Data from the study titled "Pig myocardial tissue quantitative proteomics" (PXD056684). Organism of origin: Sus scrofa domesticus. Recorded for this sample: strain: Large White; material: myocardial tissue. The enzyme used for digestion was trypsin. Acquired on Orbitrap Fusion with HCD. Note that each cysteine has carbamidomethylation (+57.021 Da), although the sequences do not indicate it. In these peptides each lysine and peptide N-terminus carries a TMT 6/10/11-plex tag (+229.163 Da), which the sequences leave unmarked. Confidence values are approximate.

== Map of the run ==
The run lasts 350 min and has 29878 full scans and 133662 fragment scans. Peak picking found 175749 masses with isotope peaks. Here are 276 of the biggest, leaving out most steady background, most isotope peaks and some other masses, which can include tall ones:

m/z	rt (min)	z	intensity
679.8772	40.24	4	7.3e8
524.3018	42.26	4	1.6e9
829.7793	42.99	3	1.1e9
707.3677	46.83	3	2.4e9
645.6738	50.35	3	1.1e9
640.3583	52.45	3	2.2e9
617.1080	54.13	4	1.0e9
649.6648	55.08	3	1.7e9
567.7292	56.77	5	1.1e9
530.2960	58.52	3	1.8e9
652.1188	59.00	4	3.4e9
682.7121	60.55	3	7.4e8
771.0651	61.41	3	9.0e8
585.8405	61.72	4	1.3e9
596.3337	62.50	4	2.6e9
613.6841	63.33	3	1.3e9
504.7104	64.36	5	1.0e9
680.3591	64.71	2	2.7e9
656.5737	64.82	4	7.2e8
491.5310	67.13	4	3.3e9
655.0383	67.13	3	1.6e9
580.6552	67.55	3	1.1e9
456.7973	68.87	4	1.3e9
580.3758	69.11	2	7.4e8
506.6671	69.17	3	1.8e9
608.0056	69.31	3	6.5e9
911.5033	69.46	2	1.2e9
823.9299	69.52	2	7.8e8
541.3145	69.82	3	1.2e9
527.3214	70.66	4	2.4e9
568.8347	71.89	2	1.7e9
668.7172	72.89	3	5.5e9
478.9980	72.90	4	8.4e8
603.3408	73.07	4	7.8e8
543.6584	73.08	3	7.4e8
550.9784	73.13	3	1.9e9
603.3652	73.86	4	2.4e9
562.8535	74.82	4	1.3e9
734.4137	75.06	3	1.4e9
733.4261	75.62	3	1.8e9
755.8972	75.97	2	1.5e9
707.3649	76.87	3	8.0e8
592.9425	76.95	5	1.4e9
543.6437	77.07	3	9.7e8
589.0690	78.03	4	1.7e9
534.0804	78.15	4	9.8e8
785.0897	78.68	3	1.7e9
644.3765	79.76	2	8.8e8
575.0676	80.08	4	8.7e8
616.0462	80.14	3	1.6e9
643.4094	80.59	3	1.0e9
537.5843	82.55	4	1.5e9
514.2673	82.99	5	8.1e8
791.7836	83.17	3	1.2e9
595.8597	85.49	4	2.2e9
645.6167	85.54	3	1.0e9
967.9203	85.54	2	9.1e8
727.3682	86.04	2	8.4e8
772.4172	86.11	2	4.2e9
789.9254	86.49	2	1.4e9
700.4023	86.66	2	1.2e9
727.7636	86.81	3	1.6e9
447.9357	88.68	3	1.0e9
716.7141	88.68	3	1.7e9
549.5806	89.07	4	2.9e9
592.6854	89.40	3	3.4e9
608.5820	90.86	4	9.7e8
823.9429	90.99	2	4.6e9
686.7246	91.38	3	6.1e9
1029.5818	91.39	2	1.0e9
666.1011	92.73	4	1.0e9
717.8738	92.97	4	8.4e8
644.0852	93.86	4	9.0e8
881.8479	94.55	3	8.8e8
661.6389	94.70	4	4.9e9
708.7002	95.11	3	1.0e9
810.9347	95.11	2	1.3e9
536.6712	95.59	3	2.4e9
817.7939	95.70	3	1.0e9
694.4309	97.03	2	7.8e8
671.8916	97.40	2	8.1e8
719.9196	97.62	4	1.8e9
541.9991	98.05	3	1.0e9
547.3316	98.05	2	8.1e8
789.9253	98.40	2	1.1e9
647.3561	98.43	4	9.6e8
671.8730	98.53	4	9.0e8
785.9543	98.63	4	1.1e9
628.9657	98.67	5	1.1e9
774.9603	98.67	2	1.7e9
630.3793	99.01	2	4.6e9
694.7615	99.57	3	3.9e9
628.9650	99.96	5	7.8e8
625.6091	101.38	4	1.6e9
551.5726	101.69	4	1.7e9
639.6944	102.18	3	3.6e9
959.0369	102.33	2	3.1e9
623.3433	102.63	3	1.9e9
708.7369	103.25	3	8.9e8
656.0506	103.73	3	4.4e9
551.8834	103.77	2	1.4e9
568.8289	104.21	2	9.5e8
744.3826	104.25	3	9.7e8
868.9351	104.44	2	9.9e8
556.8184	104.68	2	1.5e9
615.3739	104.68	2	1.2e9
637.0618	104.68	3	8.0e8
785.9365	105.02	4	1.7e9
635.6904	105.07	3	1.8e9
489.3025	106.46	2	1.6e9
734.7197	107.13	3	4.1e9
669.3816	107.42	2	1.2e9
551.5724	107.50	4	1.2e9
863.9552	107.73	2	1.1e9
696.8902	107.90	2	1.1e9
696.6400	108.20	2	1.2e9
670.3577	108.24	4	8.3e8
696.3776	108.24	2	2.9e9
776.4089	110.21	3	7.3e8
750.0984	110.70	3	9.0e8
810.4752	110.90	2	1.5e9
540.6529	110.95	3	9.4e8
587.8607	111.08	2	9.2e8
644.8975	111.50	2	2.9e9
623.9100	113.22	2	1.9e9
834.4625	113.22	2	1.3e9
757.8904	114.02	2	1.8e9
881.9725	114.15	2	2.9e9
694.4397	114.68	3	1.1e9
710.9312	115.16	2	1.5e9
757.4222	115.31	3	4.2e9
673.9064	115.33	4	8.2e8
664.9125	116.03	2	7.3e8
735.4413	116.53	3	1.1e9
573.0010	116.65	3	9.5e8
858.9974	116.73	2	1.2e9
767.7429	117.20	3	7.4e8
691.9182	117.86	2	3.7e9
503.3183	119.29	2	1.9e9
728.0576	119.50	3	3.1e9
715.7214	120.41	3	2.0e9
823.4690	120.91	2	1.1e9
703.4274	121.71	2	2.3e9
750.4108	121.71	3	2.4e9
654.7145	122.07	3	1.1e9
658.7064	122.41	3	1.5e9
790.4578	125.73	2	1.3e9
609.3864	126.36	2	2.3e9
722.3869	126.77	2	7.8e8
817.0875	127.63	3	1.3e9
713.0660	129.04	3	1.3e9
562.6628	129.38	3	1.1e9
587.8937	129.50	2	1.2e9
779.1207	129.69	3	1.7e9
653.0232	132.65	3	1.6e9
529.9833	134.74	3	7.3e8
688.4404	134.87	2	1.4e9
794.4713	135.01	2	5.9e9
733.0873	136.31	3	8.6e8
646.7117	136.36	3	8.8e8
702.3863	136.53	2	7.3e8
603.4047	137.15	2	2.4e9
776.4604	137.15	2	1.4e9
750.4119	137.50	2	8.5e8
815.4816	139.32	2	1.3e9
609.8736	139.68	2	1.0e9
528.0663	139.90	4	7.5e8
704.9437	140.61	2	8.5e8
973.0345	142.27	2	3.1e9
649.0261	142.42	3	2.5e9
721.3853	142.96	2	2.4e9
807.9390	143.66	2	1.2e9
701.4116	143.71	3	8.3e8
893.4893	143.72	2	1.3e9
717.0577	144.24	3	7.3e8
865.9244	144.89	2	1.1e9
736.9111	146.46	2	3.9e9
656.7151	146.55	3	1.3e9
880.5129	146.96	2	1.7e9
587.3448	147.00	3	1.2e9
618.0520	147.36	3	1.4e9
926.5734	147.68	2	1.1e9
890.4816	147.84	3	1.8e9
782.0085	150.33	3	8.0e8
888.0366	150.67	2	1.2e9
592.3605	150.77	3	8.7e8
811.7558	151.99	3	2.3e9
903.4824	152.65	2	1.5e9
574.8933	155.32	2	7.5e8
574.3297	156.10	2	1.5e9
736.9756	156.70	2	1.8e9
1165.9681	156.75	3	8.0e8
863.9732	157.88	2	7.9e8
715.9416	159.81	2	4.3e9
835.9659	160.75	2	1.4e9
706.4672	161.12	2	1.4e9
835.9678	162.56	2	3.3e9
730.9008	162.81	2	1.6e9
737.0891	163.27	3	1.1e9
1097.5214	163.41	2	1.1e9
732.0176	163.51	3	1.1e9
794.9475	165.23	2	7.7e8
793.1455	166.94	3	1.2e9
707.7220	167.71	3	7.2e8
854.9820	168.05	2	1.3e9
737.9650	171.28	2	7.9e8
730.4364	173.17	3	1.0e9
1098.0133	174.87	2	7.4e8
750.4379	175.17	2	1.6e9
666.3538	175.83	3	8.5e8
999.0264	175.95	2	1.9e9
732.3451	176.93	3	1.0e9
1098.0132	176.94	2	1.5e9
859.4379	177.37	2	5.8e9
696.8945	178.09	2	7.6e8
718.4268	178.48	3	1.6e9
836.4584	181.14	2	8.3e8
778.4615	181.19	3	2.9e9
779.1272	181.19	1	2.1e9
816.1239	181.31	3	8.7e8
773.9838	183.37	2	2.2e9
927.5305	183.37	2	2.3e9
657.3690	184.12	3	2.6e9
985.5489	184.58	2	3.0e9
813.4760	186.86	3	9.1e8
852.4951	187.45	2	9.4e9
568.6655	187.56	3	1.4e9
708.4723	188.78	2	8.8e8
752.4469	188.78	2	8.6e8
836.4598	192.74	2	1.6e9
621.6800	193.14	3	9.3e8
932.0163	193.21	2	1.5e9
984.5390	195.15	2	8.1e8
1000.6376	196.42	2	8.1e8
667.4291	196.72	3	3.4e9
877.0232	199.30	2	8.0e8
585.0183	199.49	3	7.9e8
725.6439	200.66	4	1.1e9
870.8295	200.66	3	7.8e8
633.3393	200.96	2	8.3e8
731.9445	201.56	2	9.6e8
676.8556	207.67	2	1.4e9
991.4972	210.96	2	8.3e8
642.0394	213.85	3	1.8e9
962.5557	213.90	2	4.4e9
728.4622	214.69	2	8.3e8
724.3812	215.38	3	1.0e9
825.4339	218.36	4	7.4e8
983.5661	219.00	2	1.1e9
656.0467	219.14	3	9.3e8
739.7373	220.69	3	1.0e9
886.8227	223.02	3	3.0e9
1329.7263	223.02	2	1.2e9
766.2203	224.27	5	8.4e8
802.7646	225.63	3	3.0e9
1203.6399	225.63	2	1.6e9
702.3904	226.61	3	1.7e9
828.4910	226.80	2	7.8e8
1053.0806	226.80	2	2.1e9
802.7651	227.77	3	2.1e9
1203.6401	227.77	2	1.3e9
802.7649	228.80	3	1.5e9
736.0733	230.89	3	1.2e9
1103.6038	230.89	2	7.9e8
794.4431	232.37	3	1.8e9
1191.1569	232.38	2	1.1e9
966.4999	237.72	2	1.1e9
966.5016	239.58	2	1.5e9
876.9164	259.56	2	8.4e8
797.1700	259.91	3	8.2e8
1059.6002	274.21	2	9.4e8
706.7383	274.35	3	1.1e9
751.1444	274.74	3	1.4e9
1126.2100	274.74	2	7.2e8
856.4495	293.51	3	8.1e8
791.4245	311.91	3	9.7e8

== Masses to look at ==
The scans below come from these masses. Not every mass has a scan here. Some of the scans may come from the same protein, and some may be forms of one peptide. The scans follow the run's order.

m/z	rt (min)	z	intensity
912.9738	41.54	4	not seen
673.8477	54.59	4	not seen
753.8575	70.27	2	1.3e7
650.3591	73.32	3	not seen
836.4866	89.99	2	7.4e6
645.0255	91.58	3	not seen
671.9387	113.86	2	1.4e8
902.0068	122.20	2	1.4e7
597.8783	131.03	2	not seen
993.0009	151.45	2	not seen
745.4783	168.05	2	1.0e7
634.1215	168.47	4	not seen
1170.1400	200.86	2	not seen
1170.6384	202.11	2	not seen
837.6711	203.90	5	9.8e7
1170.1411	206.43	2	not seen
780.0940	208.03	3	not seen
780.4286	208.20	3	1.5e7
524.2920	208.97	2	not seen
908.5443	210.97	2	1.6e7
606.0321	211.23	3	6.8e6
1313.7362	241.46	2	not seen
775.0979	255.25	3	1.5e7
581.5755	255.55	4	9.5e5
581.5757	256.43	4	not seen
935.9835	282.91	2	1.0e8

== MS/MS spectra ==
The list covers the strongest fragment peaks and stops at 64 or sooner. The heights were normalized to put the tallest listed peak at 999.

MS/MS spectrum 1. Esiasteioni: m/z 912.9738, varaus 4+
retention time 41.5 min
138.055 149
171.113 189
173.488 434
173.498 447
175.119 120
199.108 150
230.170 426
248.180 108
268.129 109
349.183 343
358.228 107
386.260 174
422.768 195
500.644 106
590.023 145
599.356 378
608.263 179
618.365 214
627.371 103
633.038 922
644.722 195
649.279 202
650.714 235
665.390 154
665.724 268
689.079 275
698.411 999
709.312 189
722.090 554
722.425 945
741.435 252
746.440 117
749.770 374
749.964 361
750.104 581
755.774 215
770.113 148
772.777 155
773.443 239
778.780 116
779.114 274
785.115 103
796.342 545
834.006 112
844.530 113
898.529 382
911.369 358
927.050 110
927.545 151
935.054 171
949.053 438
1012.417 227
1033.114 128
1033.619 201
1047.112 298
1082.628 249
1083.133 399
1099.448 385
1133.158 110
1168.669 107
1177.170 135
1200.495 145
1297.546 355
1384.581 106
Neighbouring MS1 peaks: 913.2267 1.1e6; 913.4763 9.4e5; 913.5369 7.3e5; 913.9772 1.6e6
Top candidate: QEKPAEKPAETPVATSPTSTDSTSGDSSR (confident)
From: UV excision repair protein RAD23 (A0A480DNV8)
What each peak is: VA internal = 171.113 | y1 = 175.119 | TP internal = 199.108 | cleaved tag = 230.170 | y3 = 349.183 | b1 = 358.228 | b3 2+ = 422.768 | b10 3+ = 599.356 | y6 = 608.263 | b11 3+ = 633.038 | y13 2+ = 649.279 | b12 3+ = 665.390 | b12 3+ isotope = 665.724 | b13 3+ = 698.411 | y7 = 709.312 | b14 3+ = 722.090 | b14 3+ isotope = 722.425 | b7 2+ = 749.964 | b15 3+ = 755.774 | y8 = 796.342 | b9 2+ = 834.006 | b3 = 844.530 | b10 2+ = 898.529 | y9 = 911.369 | b11 2+ = 949.053 | y10 = 1012.417 | b13 2+ = 1047.112 | b14 2+ = 1082.628 | b14 2+ isotope = 1083.133 | y11 = 1099.448 | b15 2+ = 1133.158 | y12 = 1200.495 | y13 = 1297.546 | y14 = 1384.581

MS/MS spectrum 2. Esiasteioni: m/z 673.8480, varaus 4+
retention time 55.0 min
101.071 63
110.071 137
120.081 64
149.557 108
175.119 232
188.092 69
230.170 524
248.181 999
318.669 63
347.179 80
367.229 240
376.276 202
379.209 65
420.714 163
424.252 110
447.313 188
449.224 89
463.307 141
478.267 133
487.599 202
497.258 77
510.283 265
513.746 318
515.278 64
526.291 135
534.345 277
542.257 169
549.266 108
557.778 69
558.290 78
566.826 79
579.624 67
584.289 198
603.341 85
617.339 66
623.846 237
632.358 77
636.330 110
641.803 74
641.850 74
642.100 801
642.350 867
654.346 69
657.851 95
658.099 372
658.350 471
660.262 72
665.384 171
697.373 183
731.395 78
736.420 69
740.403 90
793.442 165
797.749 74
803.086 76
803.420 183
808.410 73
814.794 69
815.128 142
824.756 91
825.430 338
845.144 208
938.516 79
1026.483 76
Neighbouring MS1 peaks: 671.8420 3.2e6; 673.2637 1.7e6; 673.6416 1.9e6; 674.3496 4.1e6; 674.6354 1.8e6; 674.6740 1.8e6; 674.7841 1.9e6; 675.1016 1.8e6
Top candidate: HGDPGDAAQQEAKHREAEMR at M+1 (unlikely) / HPGDFGADAQGAM(ox)SKALELFR (unlikely)
From: Programmed cell death protein 5 (PDCD5, A0A8D1FFN3), if the peptide is right
What each peak is for the leading candidate: Q immonium = 101.071 | H immonium = 110.071 | y1 = 175.119 | cleaved tag = 230.170 | b4 2+ = 318.669 | b5 2+ = 347.179 | b1 = 367.229 | b2 = 424.252 | b4 = 636.330

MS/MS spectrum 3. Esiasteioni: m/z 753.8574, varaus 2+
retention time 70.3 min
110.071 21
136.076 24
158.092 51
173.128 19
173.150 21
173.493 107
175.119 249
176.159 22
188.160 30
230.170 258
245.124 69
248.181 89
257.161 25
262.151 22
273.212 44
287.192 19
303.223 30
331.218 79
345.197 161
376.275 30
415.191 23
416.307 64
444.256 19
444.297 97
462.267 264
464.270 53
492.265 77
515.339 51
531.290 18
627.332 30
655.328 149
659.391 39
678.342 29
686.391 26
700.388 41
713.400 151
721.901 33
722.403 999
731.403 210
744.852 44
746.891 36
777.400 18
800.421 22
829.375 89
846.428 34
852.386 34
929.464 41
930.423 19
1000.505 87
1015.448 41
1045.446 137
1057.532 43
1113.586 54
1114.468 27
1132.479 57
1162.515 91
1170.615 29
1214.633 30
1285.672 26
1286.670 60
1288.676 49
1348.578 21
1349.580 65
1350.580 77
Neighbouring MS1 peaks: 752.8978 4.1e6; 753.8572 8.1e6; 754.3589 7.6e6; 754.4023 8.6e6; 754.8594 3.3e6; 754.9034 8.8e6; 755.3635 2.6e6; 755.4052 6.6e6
Top candidate: TTHNCDSSLSR (possible)
From: D(1A) dopamine receptor (DRD1, P50130), if the peptide is right
What each peak is: H immonium = 110.071 | y1-NH3 = 158.092 | y1 = 175.119 | cleaved tag = 230.170 | y2-NH3 = 245.124 | y2 = 262.151 | a1 = 303.223 | b1 = 331.218 | y4-H2O = 444.256 | y4 = 462.267 | y5-H2O = 531.290 | parent-H2O 2+ = 744.852 | b8-H2O = 1114.468 | b8 = 1132.479

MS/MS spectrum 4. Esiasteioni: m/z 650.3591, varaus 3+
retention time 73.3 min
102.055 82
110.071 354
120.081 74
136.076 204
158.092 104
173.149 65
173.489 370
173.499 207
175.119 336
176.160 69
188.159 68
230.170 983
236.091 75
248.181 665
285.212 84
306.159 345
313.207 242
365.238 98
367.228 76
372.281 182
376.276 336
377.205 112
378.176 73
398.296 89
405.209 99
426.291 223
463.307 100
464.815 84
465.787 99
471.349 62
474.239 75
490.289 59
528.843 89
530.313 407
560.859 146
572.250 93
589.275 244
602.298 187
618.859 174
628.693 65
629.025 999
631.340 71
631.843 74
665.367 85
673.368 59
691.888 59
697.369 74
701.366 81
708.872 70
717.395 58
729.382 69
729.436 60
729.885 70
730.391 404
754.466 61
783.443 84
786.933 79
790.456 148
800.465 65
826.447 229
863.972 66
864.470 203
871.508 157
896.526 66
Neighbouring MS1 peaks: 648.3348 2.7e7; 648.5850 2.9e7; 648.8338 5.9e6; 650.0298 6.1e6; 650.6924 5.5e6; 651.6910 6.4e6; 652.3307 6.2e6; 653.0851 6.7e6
Top candidate: M(ox)IPTSDLKPGEMR (confident)
From: Cytochrome c oxidase subunit 2 (MT-CO2, P50667)
What each peak is: E immonium = 102.055 | y1-NH3 = 158.092 | y1 = 175.119 | cleaved tag = 230.170 | y2 = 306.159 | b1 = 377.205 | b2-CH4SO = 426.291 | b2 = 490.289 | y7 2+ = 530.313 | y5-NH3 = 572.250 | y5 = 589.275 | parent-CH4SO 3+ = 629.025 | y9 2+ = 631.340 | y9 2+ isotope = 631.843 | y11 2+ = 730.391 | y12 2+ = 786.933 | b6-CH4SO = 826.447 | PTSDLK internal = 871.508

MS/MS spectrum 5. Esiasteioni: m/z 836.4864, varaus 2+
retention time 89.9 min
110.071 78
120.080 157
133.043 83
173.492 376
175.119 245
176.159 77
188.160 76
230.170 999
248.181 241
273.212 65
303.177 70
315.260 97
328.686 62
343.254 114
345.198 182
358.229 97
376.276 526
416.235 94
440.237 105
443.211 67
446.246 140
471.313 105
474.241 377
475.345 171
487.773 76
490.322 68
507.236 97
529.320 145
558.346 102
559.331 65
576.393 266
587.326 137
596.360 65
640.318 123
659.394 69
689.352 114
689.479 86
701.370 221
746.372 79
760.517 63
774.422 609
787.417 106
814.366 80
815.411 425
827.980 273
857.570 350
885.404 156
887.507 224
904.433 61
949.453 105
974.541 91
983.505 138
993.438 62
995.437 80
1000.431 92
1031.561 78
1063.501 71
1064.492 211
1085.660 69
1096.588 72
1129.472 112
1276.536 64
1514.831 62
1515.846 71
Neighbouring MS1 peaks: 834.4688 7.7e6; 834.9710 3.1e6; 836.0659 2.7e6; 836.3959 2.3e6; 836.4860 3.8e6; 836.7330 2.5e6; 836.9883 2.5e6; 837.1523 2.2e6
Top candidate: DEINNPALTVK (confident)
From: Cytochrome c oxidase subunit 2 (MT-CO2, P50667)
What each peak is: cleaved tag = 230.170 | b1 = 345.198 | y1 = 376.276 | a2 = 446.246 | b2 = 474.241 | y2 = 475.345 | a3 = 559.331 | y3 = 576.393 | b3 = 587.326 | y4 = 689.479 | b4 = 701.370 | y5 = 760.517 | a5 = 787.417 | b5 = 815.411 | parent-NH3 2+ = 827.980 | y6 = 857.570 | b7 = 983.505 | y8 = 1085.660 | b8 = 1096.588

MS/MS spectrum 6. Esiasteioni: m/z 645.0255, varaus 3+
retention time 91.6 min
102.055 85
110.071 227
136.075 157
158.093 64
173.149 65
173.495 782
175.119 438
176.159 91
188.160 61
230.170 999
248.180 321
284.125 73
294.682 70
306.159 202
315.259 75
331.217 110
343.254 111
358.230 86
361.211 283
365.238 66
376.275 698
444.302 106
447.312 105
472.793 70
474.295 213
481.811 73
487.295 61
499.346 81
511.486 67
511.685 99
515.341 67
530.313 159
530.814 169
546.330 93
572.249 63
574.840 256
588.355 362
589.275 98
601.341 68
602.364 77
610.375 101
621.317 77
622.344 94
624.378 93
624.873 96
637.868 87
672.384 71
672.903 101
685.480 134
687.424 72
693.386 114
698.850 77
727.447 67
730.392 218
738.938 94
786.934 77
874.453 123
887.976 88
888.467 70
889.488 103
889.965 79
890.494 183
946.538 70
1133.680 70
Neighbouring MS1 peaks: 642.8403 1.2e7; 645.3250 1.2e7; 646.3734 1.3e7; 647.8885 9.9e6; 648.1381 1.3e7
Against scan 4, this peptide measures about 16.00 Da lighter. Shared peaks include scan 4's y1, y2, y5, y7 2+, y11 2+ and y12 2+. Moved by the same mass: scan 4's b1 to 361.211, b2 to 474.295.
Top candidate: MIPTSDLKPGEMR (confident)
From: Cytochrome c oxidase subunit 2 (MT-CO2, P50667)
What each peak is: E immonium = 102.055 | y1-NH3 = 158.093 | y1 = 175.119 | cleaved tag = 230.170 | PGE internal = 284.125 | y2 = 306.159 | b1 = 361.211 | b2 = 474.295 | y7 2+ = 530.313 | y7 2+ isotope = 530.814 | y5-NH3 = 572.249 | y5 = 589.275 | b8 2+ = 672.903 | y11 2+ = 730.392 | y12 2+ = 786.934 | b6 = 874.453 | y6 = 946.538

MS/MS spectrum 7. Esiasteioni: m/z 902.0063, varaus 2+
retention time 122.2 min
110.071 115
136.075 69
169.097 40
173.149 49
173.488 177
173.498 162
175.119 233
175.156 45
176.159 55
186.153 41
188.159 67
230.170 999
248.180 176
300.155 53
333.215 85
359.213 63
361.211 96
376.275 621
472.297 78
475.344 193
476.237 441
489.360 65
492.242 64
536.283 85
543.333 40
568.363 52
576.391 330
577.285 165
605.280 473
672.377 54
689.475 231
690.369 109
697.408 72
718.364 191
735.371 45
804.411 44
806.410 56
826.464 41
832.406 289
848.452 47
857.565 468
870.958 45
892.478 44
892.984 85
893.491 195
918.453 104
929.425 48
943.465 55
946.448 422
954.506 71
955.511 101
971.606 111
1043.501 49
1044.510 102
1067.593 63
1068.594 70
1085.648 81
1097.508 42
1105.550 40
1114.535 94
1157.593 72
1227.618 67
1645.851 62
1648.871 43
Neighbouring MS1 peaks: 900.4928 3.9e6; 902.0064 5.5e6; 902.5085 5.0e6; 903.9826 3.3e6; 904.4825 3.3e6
Relative to scan 5, this peptide measures about 131.04 Da heavier. Shared peaks include that scan's y1, y2, y3, y4, y6 and y8. Shifted by that mass: scan 5's b1 to 476.237 (b2 here), b2 to 605.280 (b3 here), b3 to 718.364 (b4 here), b4 to 832.406 (b5 here), b5 to 946.448 (b6 here).
Top candidate: MDEINNPALTVK (confident)
From: Cytochrome c oxidase subunit 2 (MT-CO2, P50667)
What each peak is: PA internal = 169.097 | cleaved tag = 230.170 | a1 = 333.215 | b1 = 361.211 | y1 = 376.275 | y2 = 475.344 | b2 = 476.237 | y8 2+ = 543.333 | y3 = 576.391 | a3 = 577.285 | b3 = 605.280 | y4 = 689.475 | a4 = 690.369 | b4 = 718.364 | a5 = 804.411 | b5 = 832.406 | y6 = 857.565 | parent-NH3 2+ = 893.491 | a6 = 918.453 | b6-NH3 = 929.425 | b6 = 946.448 | y7 = 971.606 | b7 = 1043.501 | y8 = 1085.648 | b8-NH3 = 1097.508 | b8 = 1114.535 | b9 = 1227.618

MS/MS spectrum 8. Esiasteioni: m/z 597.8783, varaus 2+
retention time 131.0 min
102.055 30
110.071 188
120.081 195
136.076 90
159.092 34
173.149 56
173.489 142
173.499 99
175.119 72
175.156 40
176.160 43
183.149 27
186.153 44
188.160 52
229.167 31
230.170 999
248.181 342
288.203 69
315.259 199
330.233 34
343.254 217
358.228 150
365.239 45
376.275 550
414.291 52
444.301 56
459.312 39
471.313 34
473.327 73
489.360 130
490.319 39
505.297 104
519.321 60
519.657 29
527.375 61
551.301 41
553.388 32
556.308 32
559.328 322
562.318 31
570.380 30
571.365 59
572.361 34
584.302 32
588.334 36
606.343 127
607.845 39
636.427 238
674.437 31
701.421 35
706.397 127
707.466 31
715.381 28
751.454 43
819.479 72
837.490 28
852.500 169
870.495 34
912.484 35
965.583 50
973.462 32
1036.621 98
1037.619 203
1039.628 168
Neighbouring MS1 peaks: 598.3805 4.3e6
Top candidate: LGGLLSHLR (possible) / LLAVSHGLR (unlikely)
From: E3 ubiquitin-protein ligase RNF123 (RNF123, A0A8D1MJ80), if the peptide is right
What each peak is for the leading candidate: H immonium = 110.071 | y1 = 175.119 | cleaved tag = 230.170 | y2 = 288.203 | a1 = 315.259 | b1 = 343.254 | b4 = 570.380 | y8 = 852.500

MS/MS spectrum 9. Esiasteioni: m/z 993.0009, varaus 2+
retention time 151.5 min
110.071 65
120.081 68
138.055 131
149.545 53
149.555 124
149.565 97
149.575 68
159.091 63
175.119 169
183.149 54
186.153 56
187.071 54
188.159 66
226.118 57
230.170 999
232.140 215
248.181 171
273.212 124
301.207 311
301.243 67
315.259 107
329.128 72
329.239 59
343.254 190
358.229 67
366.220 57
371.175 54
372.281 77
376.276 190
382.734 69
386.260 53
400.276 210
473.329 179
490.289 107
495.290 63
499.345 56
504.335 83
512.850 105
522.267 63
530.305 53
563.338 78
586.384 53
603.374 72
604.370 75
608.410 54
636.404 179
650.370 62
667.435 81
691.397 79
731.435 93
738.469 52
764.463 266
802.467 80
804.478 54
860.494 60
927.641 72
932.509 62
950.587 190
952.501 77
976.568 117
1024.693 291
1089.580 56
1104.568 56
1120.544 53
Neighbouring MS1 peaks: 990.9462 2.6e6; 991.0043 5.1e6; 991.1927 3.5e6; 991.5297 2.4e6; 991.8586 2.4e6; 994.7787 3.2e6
Top candidate: AVYSTNSPVWEEAFR (confident)
From: Extended synaptotagmin-1 (ESYT1, A0A8D0X5S8)
What each peak is: F immonium = 120.081 | W immonium = 159.091 | y1 = 175.119 | cleaved tag = 230.170 | a1 = 273.212 | b1 = 301.207 | a2 = 372.281 | b2 = 400.276 | y4 = 522.267 | b3 = 563.338 | b4 = 650.370 | b7 = 952.501 | y9 = 1120.544

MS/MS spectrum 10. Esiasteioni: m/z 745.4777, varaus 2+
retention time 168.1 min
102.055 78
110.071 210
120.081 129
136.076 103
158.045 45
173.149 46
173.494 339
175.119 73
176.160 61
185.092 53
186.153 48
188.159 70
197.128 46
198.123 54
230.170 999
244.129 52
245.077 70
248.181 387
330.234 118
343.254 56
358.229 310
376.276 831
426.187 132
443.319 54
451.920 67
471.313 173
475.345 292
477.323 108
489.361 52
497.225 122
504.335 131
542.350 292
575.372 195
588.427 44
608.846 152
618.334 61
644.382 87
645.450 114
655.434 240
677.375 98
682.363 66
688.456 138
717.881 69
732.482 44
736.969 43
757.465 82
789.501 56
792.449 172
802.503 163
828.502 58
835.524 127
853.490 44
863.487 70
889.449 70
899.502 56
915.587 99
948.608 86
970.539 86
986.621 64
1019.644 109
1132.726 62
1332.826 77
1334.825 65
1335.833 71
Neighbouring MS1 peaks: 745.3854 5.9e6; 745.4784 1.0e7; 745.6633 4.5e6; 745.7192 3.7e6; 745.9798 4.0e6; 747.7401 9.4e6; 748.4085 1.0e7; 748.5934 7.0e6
Top candidate: QLALFLAQK (confident)
From: Phosphatidylserine lipase ABHD16A (A0A8D0QJY2)
What each peak is: F immonium = 120.081 | cleaved tag = 230.170 | a1 = 330.234 | b1 = 358.229 | y1 = 376.276 | a2 = 443.319 | b2 = 471.313 | y2 = 504.335 | b3 = 542.350 | y3 = 575.372 | b4 = 655.434 | y4 = 688.456 | parent-NH3 2+ = 736.969 | b5 = 802.503 | y5 = 835.524 | b6 = 915.587 | y6 = 948.608 | b7 = 986.621 | y7 = 1019.644 | y8 = 1132.726

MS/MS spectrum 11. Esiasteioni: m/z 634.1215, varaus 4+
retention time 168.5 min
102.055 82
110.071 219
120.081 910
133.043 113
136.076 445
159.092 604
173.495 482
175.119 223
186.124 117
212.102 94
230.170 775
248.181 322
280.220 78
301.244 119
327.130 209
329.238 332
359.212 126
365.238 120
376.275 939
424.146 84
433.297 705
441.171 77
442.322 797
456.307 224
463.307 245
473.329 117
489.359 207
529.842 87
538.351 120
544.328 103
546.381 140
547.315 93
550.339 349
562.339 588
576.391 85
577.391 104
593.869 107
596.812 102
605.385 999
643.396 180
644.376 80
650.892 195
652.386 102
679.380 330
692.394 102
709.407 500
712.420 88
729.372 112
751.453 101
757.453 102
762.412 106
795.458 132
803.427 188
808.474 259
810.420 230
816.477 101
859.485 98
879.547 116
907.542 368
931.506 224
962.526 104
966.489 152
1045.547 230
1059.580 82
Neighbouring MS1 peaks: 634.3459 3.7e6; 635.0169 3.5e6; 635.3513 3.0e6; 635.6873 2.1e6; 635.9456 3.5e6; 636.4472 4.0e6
Top candidate: KPLNFQNLPEHLDQLLR (probable)
From: E3 ubiquitin-protein ligase RNF123 (RNF123, A0A8D1MJ80)
What each peak is: E immonium = 102.055 | H immonium = 110.071 | F immonium = 120.081 | y1 = 175.119 | cleaved tag = 230.170 | b4 2+ = 456.307 | b5 2+ = 529.842 | b6 2+ = 593.869 | y5 = 644.376 | b7 2+ = 650.892 | y6 = 757.453 | y13-NH3 2+ = 803.427
Looks chimeric with: VLYPNDNFFEGK (3+), giving y1 = 376.275 | y2 = 433.297 | b2 = 442.322 | y3 = 562.339 | b3 = 605.385 | y4 = 709.407 | b5 = 816.477 | b6 = 931.506 | b7 = 1045.547

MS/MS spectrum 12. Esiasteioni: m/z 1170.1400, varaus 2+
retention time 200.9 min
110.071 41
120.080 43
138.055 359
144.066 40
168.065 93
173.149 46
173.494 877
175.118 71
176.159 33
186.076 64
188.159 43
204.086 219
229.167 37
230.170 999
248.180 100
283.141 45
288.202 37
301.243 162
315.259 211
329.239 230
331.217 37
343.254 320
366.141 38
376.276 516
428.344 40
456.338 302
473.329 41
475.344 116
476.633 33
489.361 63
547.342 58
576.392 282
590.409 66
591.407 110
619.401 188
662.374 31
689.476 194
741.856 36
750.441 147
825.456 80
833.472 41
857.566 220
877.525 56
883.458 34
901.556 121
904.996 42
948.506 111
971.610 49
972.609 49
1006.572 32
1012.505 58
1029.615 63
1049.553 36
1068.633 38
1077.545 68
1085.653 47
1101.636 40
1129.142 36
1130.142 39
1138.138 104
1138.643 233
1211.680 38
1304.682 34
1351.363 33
Against scan 7, the neutral mass is about 536.27 Da heavier. The peaks in common include scan 7's y1, y2, y3, y4, y6, y7 and y8. Moved by the same mass: that scan's b2 to 1012.505 (b6 here).
Top candidate: ILYMM(ox)DEINNPALTVK (confident)
From: Cytochrome c oxidase subunit 2 (MT-CO2, P50667)
What each peak is: cleaved tag = 230.170 | NPA internal = 283.141 | a1 = 315.259 | b1 = 343.254 | y1 = 376.276 | a2 = 428.344 | b2 = 456.338 | y2 = 475.344 | y3 = 576.392 | a3 = 591.407 | b3 = 619.401 | y4 = 689.476 | b4 = 750.441 | y6 = 857.566 | b6-CH4SO = 948.506 | y7 = 971.610 | y7 isotope = 972.609 | b6 = 1012.505 | y8-NH3 = 1068.633 | b7-CH4SO = 1077.545 | y8 = 1085.653 | parent-CH4SO 2+ = 1138.138 | parent-CH4SO 2+ isotope = 1138.643 | b9-CH4SO = 1304.682
Looks chimeric with: VPGLGGTGTLEVGAPDVTLK (2+), giving y2 = 489.361 | y3 = 590.409 | y6 = 901.556 | y8 = 1029.615 | b11 = 1211.680

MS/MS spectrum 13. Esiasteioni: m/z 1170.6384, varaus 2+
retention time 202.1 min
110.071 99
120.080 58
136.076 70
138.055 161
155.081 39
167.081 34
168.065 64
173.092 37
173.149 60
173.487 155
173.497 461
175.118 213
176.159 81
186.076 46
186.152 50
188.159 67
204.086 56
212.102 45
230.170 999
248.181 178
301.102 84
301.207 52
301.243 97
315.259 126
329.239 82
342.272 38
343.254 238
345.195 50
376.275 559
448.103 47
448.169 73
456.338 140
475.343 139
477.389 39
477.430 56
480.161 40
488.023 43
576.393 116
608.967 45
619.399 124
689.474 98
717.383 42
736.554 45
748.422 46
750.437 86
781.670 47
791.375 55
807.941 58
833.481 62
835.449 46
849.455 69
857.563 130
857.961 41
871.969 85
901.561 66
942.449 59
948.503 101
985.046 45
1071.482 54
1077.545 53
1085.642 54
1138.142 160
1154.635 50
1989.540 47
Top candidate: ILYMM(ox)DEINNPALTVK at M+1 (probable)
From: Cytochrome c oxidase subunit 2 (MT-CO2, P50667)
What each peak is: Y immonium = 136.076 | cleaved tag = 230.170 | a1 = 315.259 | b1 = 343.254 | y1 = 376.275 | b2 = 456.338 | y2 = 475.343 | y3 = 576.393 | b3 = 619.399 | y4 = 689.474 | b4 = 750.437 | b5-CH4SO = 833.481 | y6 = 857.563 | b6-CH4SO = 948.503 | b7-CH4SO = 1077.545 | y8 = 1085.642 | parent-CH4SO 2+ = 1138.142

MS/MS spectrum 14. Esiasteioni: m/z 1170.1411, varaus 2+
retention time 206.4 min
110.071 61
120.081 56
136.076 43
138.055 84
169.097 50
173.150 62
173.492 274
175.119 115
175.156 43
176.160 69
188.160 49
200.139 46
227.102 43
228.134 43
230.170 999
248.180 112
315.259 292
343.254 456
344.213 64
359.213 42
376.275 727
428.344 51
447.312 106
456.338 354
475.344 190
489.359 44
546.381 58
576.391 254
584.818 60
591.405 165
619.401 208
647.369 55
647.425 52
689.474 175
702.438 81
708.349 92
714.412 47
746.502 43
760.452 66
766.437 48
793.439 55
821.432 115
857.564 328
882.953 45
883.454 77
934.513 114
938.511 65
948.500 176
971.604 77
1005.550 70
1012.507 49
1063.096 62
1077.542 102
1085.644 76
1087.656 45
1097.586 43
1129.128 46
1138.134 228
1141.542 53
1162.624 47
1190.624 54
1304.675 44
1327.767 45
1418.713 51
The same precursor as scan 12, but 6 min later. A modification may sit on another residue here, which would move the fragments between the two sites. Shared peaks include scan 12's b6, y1, y2, y3, y4, y6, y7 and y8.
Top candidate: ILYM(ox)MDEINNPALTVK (probable) / ILYMM(ox)DEINNPALTVK (unlikely)
From: Cytochrome c oxidase subunit 2 (MT-CO2, P50667)
What each peak is for the leading candidate: Y immonium = 136.076 | PA internal = 169.097 | IN-CO internal = 200.139 | IN internal = 228.134 | cleaved tag = 230.170 | a1 = 315.259 | b1 = 343.254 | y1 = 376.275 | a2 = 428.344 | b2 = 456.338 | y2 = 475.344 | y3 = 576.391 | a3 = 591.405 | b3 = 619.401 | y4 = 689.474 | b4-CH4SO = 702.438 | b4 = 766.437 | y6 = 857.564 | b6-CH4SO = 948.500 | y7 = 971.604 | b6 = 1012.507 | b7-CH4SO = 1077.542 | y8 = 1085.644 | parent-CH4SO 2+ = 1138.134 | b7 = 1141.542 | b8-CH4SO = 1190.624 | b9-CH4SO = 1304.675 | y10 = 1327.767 | b10-CH4SO = 1418.713

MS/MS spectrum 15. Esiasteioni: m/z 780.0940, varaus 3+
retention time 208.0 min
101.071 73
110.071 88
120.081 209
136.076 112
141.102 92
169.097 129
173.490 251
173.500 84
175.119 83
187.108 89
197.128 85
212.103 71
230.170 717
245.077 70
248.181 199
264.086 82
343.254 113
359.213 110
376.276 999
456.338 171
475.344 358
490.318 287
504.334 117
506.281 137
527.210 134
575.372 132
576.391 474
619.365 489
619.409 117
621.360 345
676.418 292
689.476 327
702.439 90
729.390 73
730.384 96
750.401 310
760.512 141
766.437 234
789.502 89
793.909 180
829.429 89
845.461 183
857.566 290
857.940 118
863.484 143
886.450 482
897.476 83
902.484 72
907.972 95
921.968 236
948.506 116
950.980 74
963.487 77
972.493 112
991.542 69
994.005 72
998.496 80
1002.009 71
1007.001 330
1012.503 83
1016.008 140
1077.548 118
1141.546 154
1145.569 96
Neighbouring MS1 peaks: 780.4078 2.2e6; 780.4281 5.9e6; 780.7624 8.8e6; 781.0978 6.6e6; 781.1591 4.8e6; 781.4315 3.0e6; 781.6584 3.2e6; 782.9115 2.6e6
Top candidate: EFLPEGQDVSAFITAQK (confident)
From: Eukaryotic translation initiation factor 4 gamma 1 isoform 6 (A0A480Z822)
What each peak is: Q immonium = 101.071 | F immonium = 120.081 | cleaved tag = 230.170 | b1 = 359.213 | y1 = 376.276 | y2 = 504.334 | b2 = 506.281 | PEGQD internal = 527.210 | y3 = 575.372 | b3 = 619.365 | y4 = 676.418 | y5 = 789.502 | b5 = 845.461 | b6 = 902.484 | b8 = 1145.569
Looks chimeric with: ILYM(ox)MDEINNPALTVK (3+), giving b2 = 456.338 | y2 = 475.344 | y3 = 576.391 | y4 = 689.476 | y5 = 760.512 | b4 = 766.437 | y6 = 857.566 | b5 = 897.476 | b6 = 1012.503 | b7 = 1141.546

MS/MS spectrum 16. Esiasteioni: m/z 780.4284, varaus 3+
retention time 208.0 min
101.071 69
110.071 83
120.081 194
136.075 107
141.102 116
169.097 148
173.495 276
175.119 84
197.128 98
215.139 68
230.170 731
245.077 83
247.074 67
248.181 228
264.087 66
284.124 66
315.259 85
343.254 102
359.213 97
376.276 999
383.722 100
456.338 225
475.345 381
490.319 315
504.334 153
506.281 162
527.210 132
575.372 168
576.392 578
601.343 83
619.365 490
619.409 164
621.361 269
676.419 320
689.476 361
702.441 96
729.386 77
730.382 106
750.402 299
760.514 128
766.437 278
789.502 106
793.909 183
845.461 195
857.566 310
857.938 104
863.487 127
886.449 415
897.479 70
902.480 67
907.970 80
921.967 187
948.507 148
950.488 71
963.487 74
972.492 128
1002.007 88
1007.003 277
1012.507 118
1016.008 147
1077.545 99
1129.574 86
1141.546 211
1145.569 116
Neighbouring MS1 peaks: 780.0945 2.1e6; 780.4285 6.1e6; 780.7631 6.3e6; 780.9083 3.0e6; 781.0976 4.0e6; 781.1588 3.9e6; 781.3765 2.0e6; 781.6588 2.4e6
The same neutral mass as scan 12, in a different charge state, but 7 min later. A modification may sit on another residue here, which would move the fragments between the two sites. Recurring here: scan 12's b1, b2, b6, y1, y2, y3, y4 and y6.
Top candidate: ILYM(ox)MDEINNPALTVK (confident)
From: Cytochrome c oxidase subunit 2 (MT-CO2, P50667)
What each peak is: Y immonium = 136.075 | cleaved tag = 230.170 | a1 = 315.259 | b1 = 343.254 | y1 = 376.276 | b2 = 456.338 | y2 = 475.345 | y3 = 576.392 | y4 = 689.476 | b4-CH4SO = 702.441 | y5 = 760.514 | b4 = 766.437 | y6 = 857.566 | b5 = 897.479 | b6-CH4SO = 948.507 | b6 = 1012.507 | b7-CH4SO = 1077.545 | b7 = 1141.546
Looks chimeric with: EFLPEGQDVSAFITAQK (3+), giving y2 = 504.334 | b2 = 506.281 | y3 = 575.372 | b3 = 619.365 | y4 = 676.419 | y5 = 789.502 | b5 = 845.461 | b6 = 902.480 | b8 = 1145.569

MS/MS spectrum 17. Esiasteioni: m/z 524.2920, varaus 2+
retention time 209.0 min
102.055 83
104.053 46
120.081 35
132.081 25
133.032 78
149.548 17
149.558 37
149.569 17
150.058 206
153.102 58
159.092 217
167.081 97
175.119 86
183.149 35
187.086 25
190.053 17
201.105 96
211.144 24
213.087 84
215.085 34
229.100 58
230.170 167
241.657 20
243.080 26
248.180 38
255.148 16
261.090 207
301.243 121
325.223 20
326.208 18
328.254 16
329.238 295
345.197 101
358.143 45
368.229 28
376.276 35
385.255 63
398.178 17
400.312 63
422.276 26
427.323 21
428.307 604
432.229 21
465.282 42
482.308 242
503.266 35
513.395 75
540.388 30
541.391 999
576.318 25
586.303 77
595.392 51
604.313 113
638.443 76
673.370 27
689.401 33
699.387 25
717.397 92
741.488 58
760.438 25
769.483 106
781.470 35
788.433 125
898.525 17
Top candidate: VVLPMEM (confident)
From: Cytochrome c oxidase subunit 2 (MT-CO2, P50667)
What each peak is: E immonium = 102.055 | M immonium = 104.053 | y1 = 150.058 | LP-CO internal = 183.149 | PM-CO internal = 201.105 | LP internal = 211.144 | PM internal = 229.100 | cleaved tag = 230.170 | y2-H2O = 261.090 | a1 = 301.243 | b1 = 329.238 | PME internal = 358.143 | a2 = 400.312 | b2 = 428.307 | a3 = 513.395 | b3 = 541.391 | b4 = 638.443 | a5 = 741.488 | b5 = 769.483 | b6 = 898.525

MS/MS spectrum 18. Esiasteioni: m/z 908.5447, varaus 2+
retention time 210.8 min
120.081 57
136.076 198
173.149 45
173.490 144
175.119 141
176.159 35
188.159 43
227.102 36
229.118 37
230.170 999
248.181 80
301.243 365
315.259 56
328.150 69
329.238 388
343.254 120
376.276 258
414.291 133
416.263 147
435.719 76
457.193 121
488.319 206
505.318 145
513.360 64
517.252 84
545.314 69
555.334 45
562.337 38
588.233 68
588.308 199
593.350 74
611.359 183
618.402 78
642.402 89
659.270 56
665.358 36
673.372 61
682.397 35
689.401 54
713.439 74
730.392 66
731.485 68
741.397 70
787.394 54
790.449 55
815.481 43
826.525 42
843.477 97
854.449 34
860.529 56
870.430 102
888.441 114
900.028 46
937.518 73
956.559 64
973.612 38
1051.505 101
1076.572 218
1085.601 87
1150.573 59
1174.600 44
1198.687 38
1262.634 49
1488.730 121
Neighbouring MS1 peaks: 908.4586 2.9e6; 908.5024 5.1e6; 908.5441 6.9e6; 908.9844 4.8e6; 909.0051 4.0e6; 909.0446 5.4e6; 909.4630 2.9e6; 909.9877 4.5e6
Top candidate: VSEQGLIEILEK (confident)
From: Programmed cell death protein 5 (PDCD5, A0A8D1FFN3)
What each peak is: cleaved tag = 230.170 | a1 = 301.243 | b1 = 329.238 | y1 = 376.276 | y2 = 505.318 | b3 = 545.314 | y3 = 618.402 | b4 = 673.372 | b5 = 730.392 | y4 = 731.485 | a6 = 815.481 | b6 = 843.477 | y5 = 860.529 | parent-NH3 2+ = 900.028 | b7 = 956.559 | y6 = 973.612 | b8 = 1085.601 | b9 = 1198.687
Looks chimeric with: LAVEALSSLDGDLAGR (2+), giving y1 = 175.119 | b2 = 414.291 | y4 = 416.263 | b3 = 513.360 | y6 = 588.308 | b4 = 642.402 | b5 = 713.439 | b6 = 826.525 | y12 = 1174.600

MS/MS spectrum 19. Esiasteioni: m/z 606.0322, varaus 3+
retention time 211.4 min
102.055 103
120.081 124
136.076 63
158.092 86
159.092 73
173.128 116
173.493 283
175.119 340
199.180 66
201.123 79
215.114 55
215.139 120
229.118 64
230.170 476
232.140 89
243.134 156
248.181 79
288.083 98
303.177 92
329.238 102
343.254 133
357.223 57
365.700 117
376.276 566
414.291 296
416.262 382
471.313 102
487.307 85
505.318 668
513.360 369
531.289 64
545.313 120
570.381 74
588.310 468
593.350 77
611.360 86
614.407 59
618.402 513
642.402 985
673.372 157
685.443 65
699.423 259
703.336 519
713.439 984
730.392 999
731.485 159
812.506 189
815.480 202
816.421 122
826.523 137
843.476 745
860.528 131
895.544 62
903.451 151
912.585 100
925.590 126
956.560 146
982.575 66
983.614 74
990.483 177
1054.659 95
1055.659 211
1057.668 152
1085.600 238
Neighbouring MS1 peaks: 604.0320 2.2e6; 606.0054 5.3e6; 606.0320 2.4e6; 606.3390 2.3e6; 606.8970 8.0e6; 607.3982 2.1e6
The same neutral mass as scan 18, in a different charge state. Recurring here: scan 18's b6, b7, b8, y1, y2, y3, y4 and y5.
Top candidate: VSEQGLIEILEK (confident)
From: Programmed cell death protein 5 (PDCD5, A0A8D1FFN3)
What each peak is: E immonium = 102.055 | cleaved tag = 230.170 | b1 = 329.238 | y1 = 376.276 | y6 2+ = 487.307 | y2 = 505.318 | b3 = 545.313 | y3 = 618.402 | b4 = 673.372 | b5 = 730.392 | y4 = 731.485 | a6 = 815.480 | b6 = 843.476 | y5 = 860.528 | b7 = 956.560 | b8 = 1085.600
Looks chimeric with: LAVEALSSLDGDLAGR (3+), giving y1 = 175.119 | y2 = 232.140 | y3 = 303.177 | b2 = 414.291 | y4 = 416.262 | b3 = 513.360 | y5 = 531.289 | y6 = 588.310 | b4 = 642.402 | y7 = 703.336 | b5 = 713.439 | y8 = 816.421 | b6 = 826.523 | y9 = 903.451 | y10 = 990.483

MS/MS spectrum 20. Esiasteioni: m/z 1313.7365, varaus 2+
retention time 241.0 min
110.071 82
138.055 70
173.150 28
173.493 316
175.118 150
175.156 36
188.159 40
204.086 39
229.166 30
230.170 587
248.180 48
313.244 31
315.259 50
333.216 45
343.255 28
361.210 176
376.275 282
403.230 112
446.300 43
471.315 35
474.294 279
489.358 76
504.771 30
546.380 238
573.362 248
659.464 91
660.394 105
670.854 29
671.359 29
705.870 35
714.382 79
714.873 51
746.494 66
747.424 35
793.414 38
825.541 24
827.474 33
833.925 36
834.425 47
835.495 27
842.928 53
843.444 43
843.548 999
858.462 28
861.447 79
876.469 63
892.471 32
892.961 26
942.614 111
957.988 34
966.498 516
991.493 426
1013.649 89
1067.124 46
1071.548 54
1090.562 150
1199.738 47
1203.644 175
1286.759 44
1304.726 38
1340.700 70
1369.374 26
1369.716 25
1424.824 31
Top candidate: MLVSSEDVLHSWAVPSLGLK (confident)
From: Cytochrome c oxidase subunit 2 (MT-CO2, P50667)
What each peak is: H immonium = 110.071 | cleaved tag = 230.170 | a1 = 333.216 | b1 = 361.210 | y1 = 376.275 | a2 = 446.300 | b2 = 474.294 | y2 = 489.358 | y3 = 546.380 | b3 = 573.362 | y4 = 659.464 | b4 = 660.394 | b10 2+ = 670.854 | b10 2+ isotope = 671.359 | y5 = 746.494 | b5 = 747.424 | y6-H2O = 825.541 | b13-H2O 2+ = 833.925 | b13-H2O 2+ isotope = 834.425 | b13 2+ = 842.928 | y6 = 843.548 | b6-H2O = 858.462 | b6 = 876.469 | b14 2+ = 892.471 | y7 = 942.614 | b7 = 991.493 | y8 = 1013.649 | b8 = 1090.562 | y9 = 1199.738 | b9 = 1203.644 | y10 = 1286.759 | parent-H2O 2+ = 1304.726 | b10 = 1340.700

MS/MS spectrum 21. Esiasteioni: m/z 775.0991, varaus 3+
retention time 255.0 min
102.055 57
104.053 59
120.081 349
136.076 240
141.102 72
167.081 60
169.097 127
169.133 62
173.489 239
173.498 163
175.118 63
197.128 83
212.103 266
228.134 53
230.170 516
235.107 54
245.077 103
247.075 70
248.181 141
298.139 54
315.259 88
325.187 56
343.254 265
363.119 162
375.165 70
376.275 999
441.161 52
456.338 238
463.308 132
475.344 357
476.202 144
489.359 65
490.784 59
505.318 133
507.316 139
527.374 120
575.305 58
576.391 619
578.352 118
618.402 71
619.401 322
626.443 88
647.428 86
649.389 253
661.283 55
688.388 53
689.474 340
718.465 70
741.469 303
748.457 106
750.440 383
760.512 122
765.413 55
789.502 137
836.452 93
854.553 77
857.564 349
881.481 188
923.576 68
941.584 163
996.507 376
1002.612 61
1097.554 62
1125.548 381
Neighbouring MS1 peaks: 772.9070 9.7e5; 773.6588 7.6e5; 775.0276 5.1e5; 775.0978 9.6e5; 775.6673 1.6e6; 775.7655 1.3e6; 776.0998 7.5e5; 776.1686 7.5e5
Relative to scan 16, the neutral mass is about 15.99 Da lighter. The peaks in common include that scan's b1, b2, y1, y2, y3, y4, y5 and y6. Shifted by that mass: scan 16's b4 to 750.440, b5 to 881.481, b6 to 996.507, b7 to 1125.548.
Top candidate: ILYMMDEINNPALTVK (confident)
From: Cytochrome c oxidase subunit 2 (MT-CO2, P50667)
What each peak is: E immonium = 102.055 | M immonium = 104.053 | Y immonium = 136.076 | PA-CO internal = 141.102 | PA internal = 169.097 | NP internal = 212.103 | IN internal = 228.134 | cleaved tag = 230.170 | DE internal = 245.077 | MD internal = 247.075 | a1 = 315.259 | b1 = 343.254 | y1 = 376.275 | b2 = 456.338 | y2 = 475.344 | y3 = 576.391 | b3 = 619.401 | y4 = 689.474 | b4 = 750.440 | y5 = 760.512 | y6 = 857.564 | b5 = 881.481 | b6 = 996.507 | a7 = 1097.554 | b7 = 1125.548

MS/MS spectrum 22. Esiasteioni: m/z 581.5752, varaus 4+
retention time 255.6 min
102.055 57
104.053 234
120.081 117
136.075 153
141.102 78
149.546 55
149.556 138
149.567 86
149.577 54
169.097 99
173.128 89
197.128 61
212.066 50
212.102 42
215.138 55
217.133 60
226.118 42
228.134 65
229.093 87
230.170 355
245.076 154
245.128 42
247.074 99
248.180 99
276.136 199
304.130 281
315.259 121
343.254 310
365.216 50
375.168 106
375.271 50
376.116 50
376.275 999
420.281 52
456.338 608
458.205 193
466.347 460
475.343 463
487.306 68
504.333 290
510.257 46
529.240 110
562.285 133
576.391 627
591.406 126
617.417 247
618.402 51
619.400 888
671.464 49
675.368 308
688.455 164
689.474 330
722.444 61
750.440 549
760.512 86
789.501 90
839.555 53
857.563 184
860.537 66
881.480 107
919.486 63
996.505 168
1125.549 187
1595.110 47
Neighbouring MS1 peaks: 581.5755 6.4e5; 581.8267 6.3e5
Same neutral mass as scan 21, at another charge. Shared peaks include scan 21's b6, b7, y1, y2, y3, y4, y5 and y6.
Top candidate: ILYMMDEINNPALTVK (confident)
From: Cytochrome c oxidase subunit 2 (MT-CO2, P50667)
What each peak is: E immonium = 102.055 | M immonium = 104.053 | Y immonium = 136.075 | PA-CO internal = 141.102 | PA internal = 169.097 | LT-H2O internal = 197.128 | NP internal = 212.102 | LT internal = 215.138 | IN internal = 228.134 | NN internal = 229.093 | cleaved tag = 230.170 | DE internal = 245.076 | MD internal = 247.074 | a1 = 315.259 | b1 = 343.254 | MDE internal = 376.116 | y1 = 376.275 | y6-H2O 2+ = 420.281 | b2 = 456.338 | y2 = 475.343 | y3 = 576.391 | a3 = 591.406 | b3 = 619.400 | y4-H2O = 671.464 | y4 = 689.474 | a4 = 722.444 | b4 = 750.440 | y5 = 760.512 | y6-H2O = 839.555 | y6 = 857.563 | b5 = 881.480 | b6 = 996.505 | b7 = 1125.549

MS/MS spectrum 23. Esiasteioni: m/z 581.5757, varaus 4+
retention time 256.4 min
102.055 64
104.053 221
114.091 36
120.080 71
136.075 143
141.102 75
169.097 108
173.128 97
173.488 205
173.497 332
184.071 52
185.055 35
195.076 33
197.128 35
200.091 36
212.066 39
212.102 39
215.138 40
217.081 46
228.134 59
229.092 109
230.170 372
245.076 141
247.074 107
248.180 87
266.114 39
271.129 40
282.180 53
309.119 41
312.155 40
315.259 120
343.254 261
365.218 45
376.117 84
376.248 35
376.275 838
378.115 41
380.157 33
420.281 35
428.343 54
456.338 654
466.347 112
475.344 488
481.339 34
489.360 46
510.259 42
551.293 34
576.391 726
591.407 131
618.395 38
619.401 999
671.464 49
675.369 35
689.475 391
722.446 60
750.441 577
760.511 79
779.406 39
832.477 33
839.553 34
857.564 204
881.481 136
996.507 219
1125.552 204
Same neutral mass as scan 21, at another charge. The peaks in common include scan 21's b6, b7, y1, y2, y3, y4, y5 and y6.
Top candidate: ILYMMDEINNPALTVK (confident)
From: Cytochrome c oxidase subunit 2 (MT-CO2, P50667)
What each peak is: E immonium = 102.055 | M immonium = 104.053 | Y immonium = 136.075 | PA-CO internal = 141.102 | PA internal = 169.097 | LT-H2O internal = 197.128 | NP internal = 212.102 | LT internal = 215.138 | DE-CO internal = 217.081 | IN internal = 228.134 | NN internal = 229.092 | cleaved tag = 230.170 | DE internal = 245.076 | MD internal = 247.074 | PAL internal = 282.180 | a1 = 315.259 | b1 = 343.254 | MDE internal = 376.117 | y1 = 376.275 | MMD internal = 378.115 | y6-H2O 2+ = 420.281 | a2 = 428.343 | b2 = 456.338 | y2 = 475.344 | y3 = 576.391 | a3 = 591.407 | b3 = 619.401 | y4-H2O = 671.464 | y4 = 689.475 | a4 = 722.446 | b4 = 750.441 | y5 = 760.511 | y6-H2O = 839.553 | y6 = 857.564 | b5 = 881.481 | b6 = 996.507 | b7 = 1125.552

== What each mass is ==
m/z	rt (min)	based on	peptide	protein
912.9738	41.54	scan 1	QEKPAEKPAETPVATSPTSTDSTSGDSSR	UV excision repair protein RAD23 (A0A480DNV8)
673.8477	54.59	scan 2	HGDPGDAAQQEAKHREAEMR at M+1 (only a guess)	PDCD5, if the peptide is right
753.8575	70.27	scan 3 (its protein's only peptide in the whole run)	TTHNCDSSLSR (uncertain)	DRD1, if the peptide is right (rests on one peptide)
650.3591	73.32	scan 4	M(ox)IPTSDLKPGEMR	MT-CO2
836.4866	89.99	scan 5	DEINNPALTVK	MT-CO2
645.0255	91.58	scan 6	MIPTSDLKPGEMR	MT-CO2
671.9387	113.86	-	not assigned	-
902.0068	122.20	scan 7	MDEINNPALTVK	MT-CO2
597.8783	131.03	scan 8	LGGLLSHLR (only a guess)	RNF123, if the peptide is right
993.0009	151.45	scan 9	AVYSTNSPVWEEAFR	ESYT1
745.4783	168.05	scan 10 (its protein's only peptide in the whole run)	QLALFLAQK	Phosphatidylserine lipase ABHD16A (A0A8D0QJY2) (rests on one peptide)
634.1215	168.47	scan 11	KPLNFQNLPEHLDQLLR	RNF123
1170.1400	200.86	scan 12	ILYMM(ox)DEINNPALTVK	MT-CO2
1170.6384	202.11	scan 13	ILYMM(ox)DEINNPALTVK at M+1	MT-CO2
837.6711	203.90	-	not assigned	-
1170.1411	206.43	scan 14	ILYM(ox)MDEINNPALTVK (site uncertain)	MT-CO2
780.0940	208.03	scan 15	EFLPEGQDVSAFITAQK	Eukaryotic translation initiation factor 4 gamma 1 isoform 6 (A0A480Z822)
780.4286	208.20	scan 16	ILYM(ox)MDEINNPALTVK	MT-CO2
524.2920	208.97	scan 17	VVLPMEM	MT-CO2
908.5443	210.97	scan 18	VSEQGLIEILEK	PDCD5
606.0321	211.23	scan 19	VSEQGLIEILEK	PDCD5
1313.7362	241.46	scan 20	MLVSSEDVLHSWAVPSLGLK	MT-CO2
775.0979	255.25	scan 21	ILYMMDEINNPALTVK	MT-CO2
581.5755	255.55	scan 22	ILYMMDEINNPALTVK	MT-CO2
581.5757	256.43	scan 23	ILYMMDEINNPALTVK	MT-CO2
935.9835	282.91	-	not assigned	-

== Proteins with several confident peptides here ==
- Scans 4, 5, 6, 7, 12, 13, 14, 16, 17, 20, 21, 22 and 23: 6 peptides of Cytochrome c oxidase subunit 2 (MT-CO2, P50667). These scans cover residues 83-98, 122-134, 142-148 and 152-171 of its 228 residues.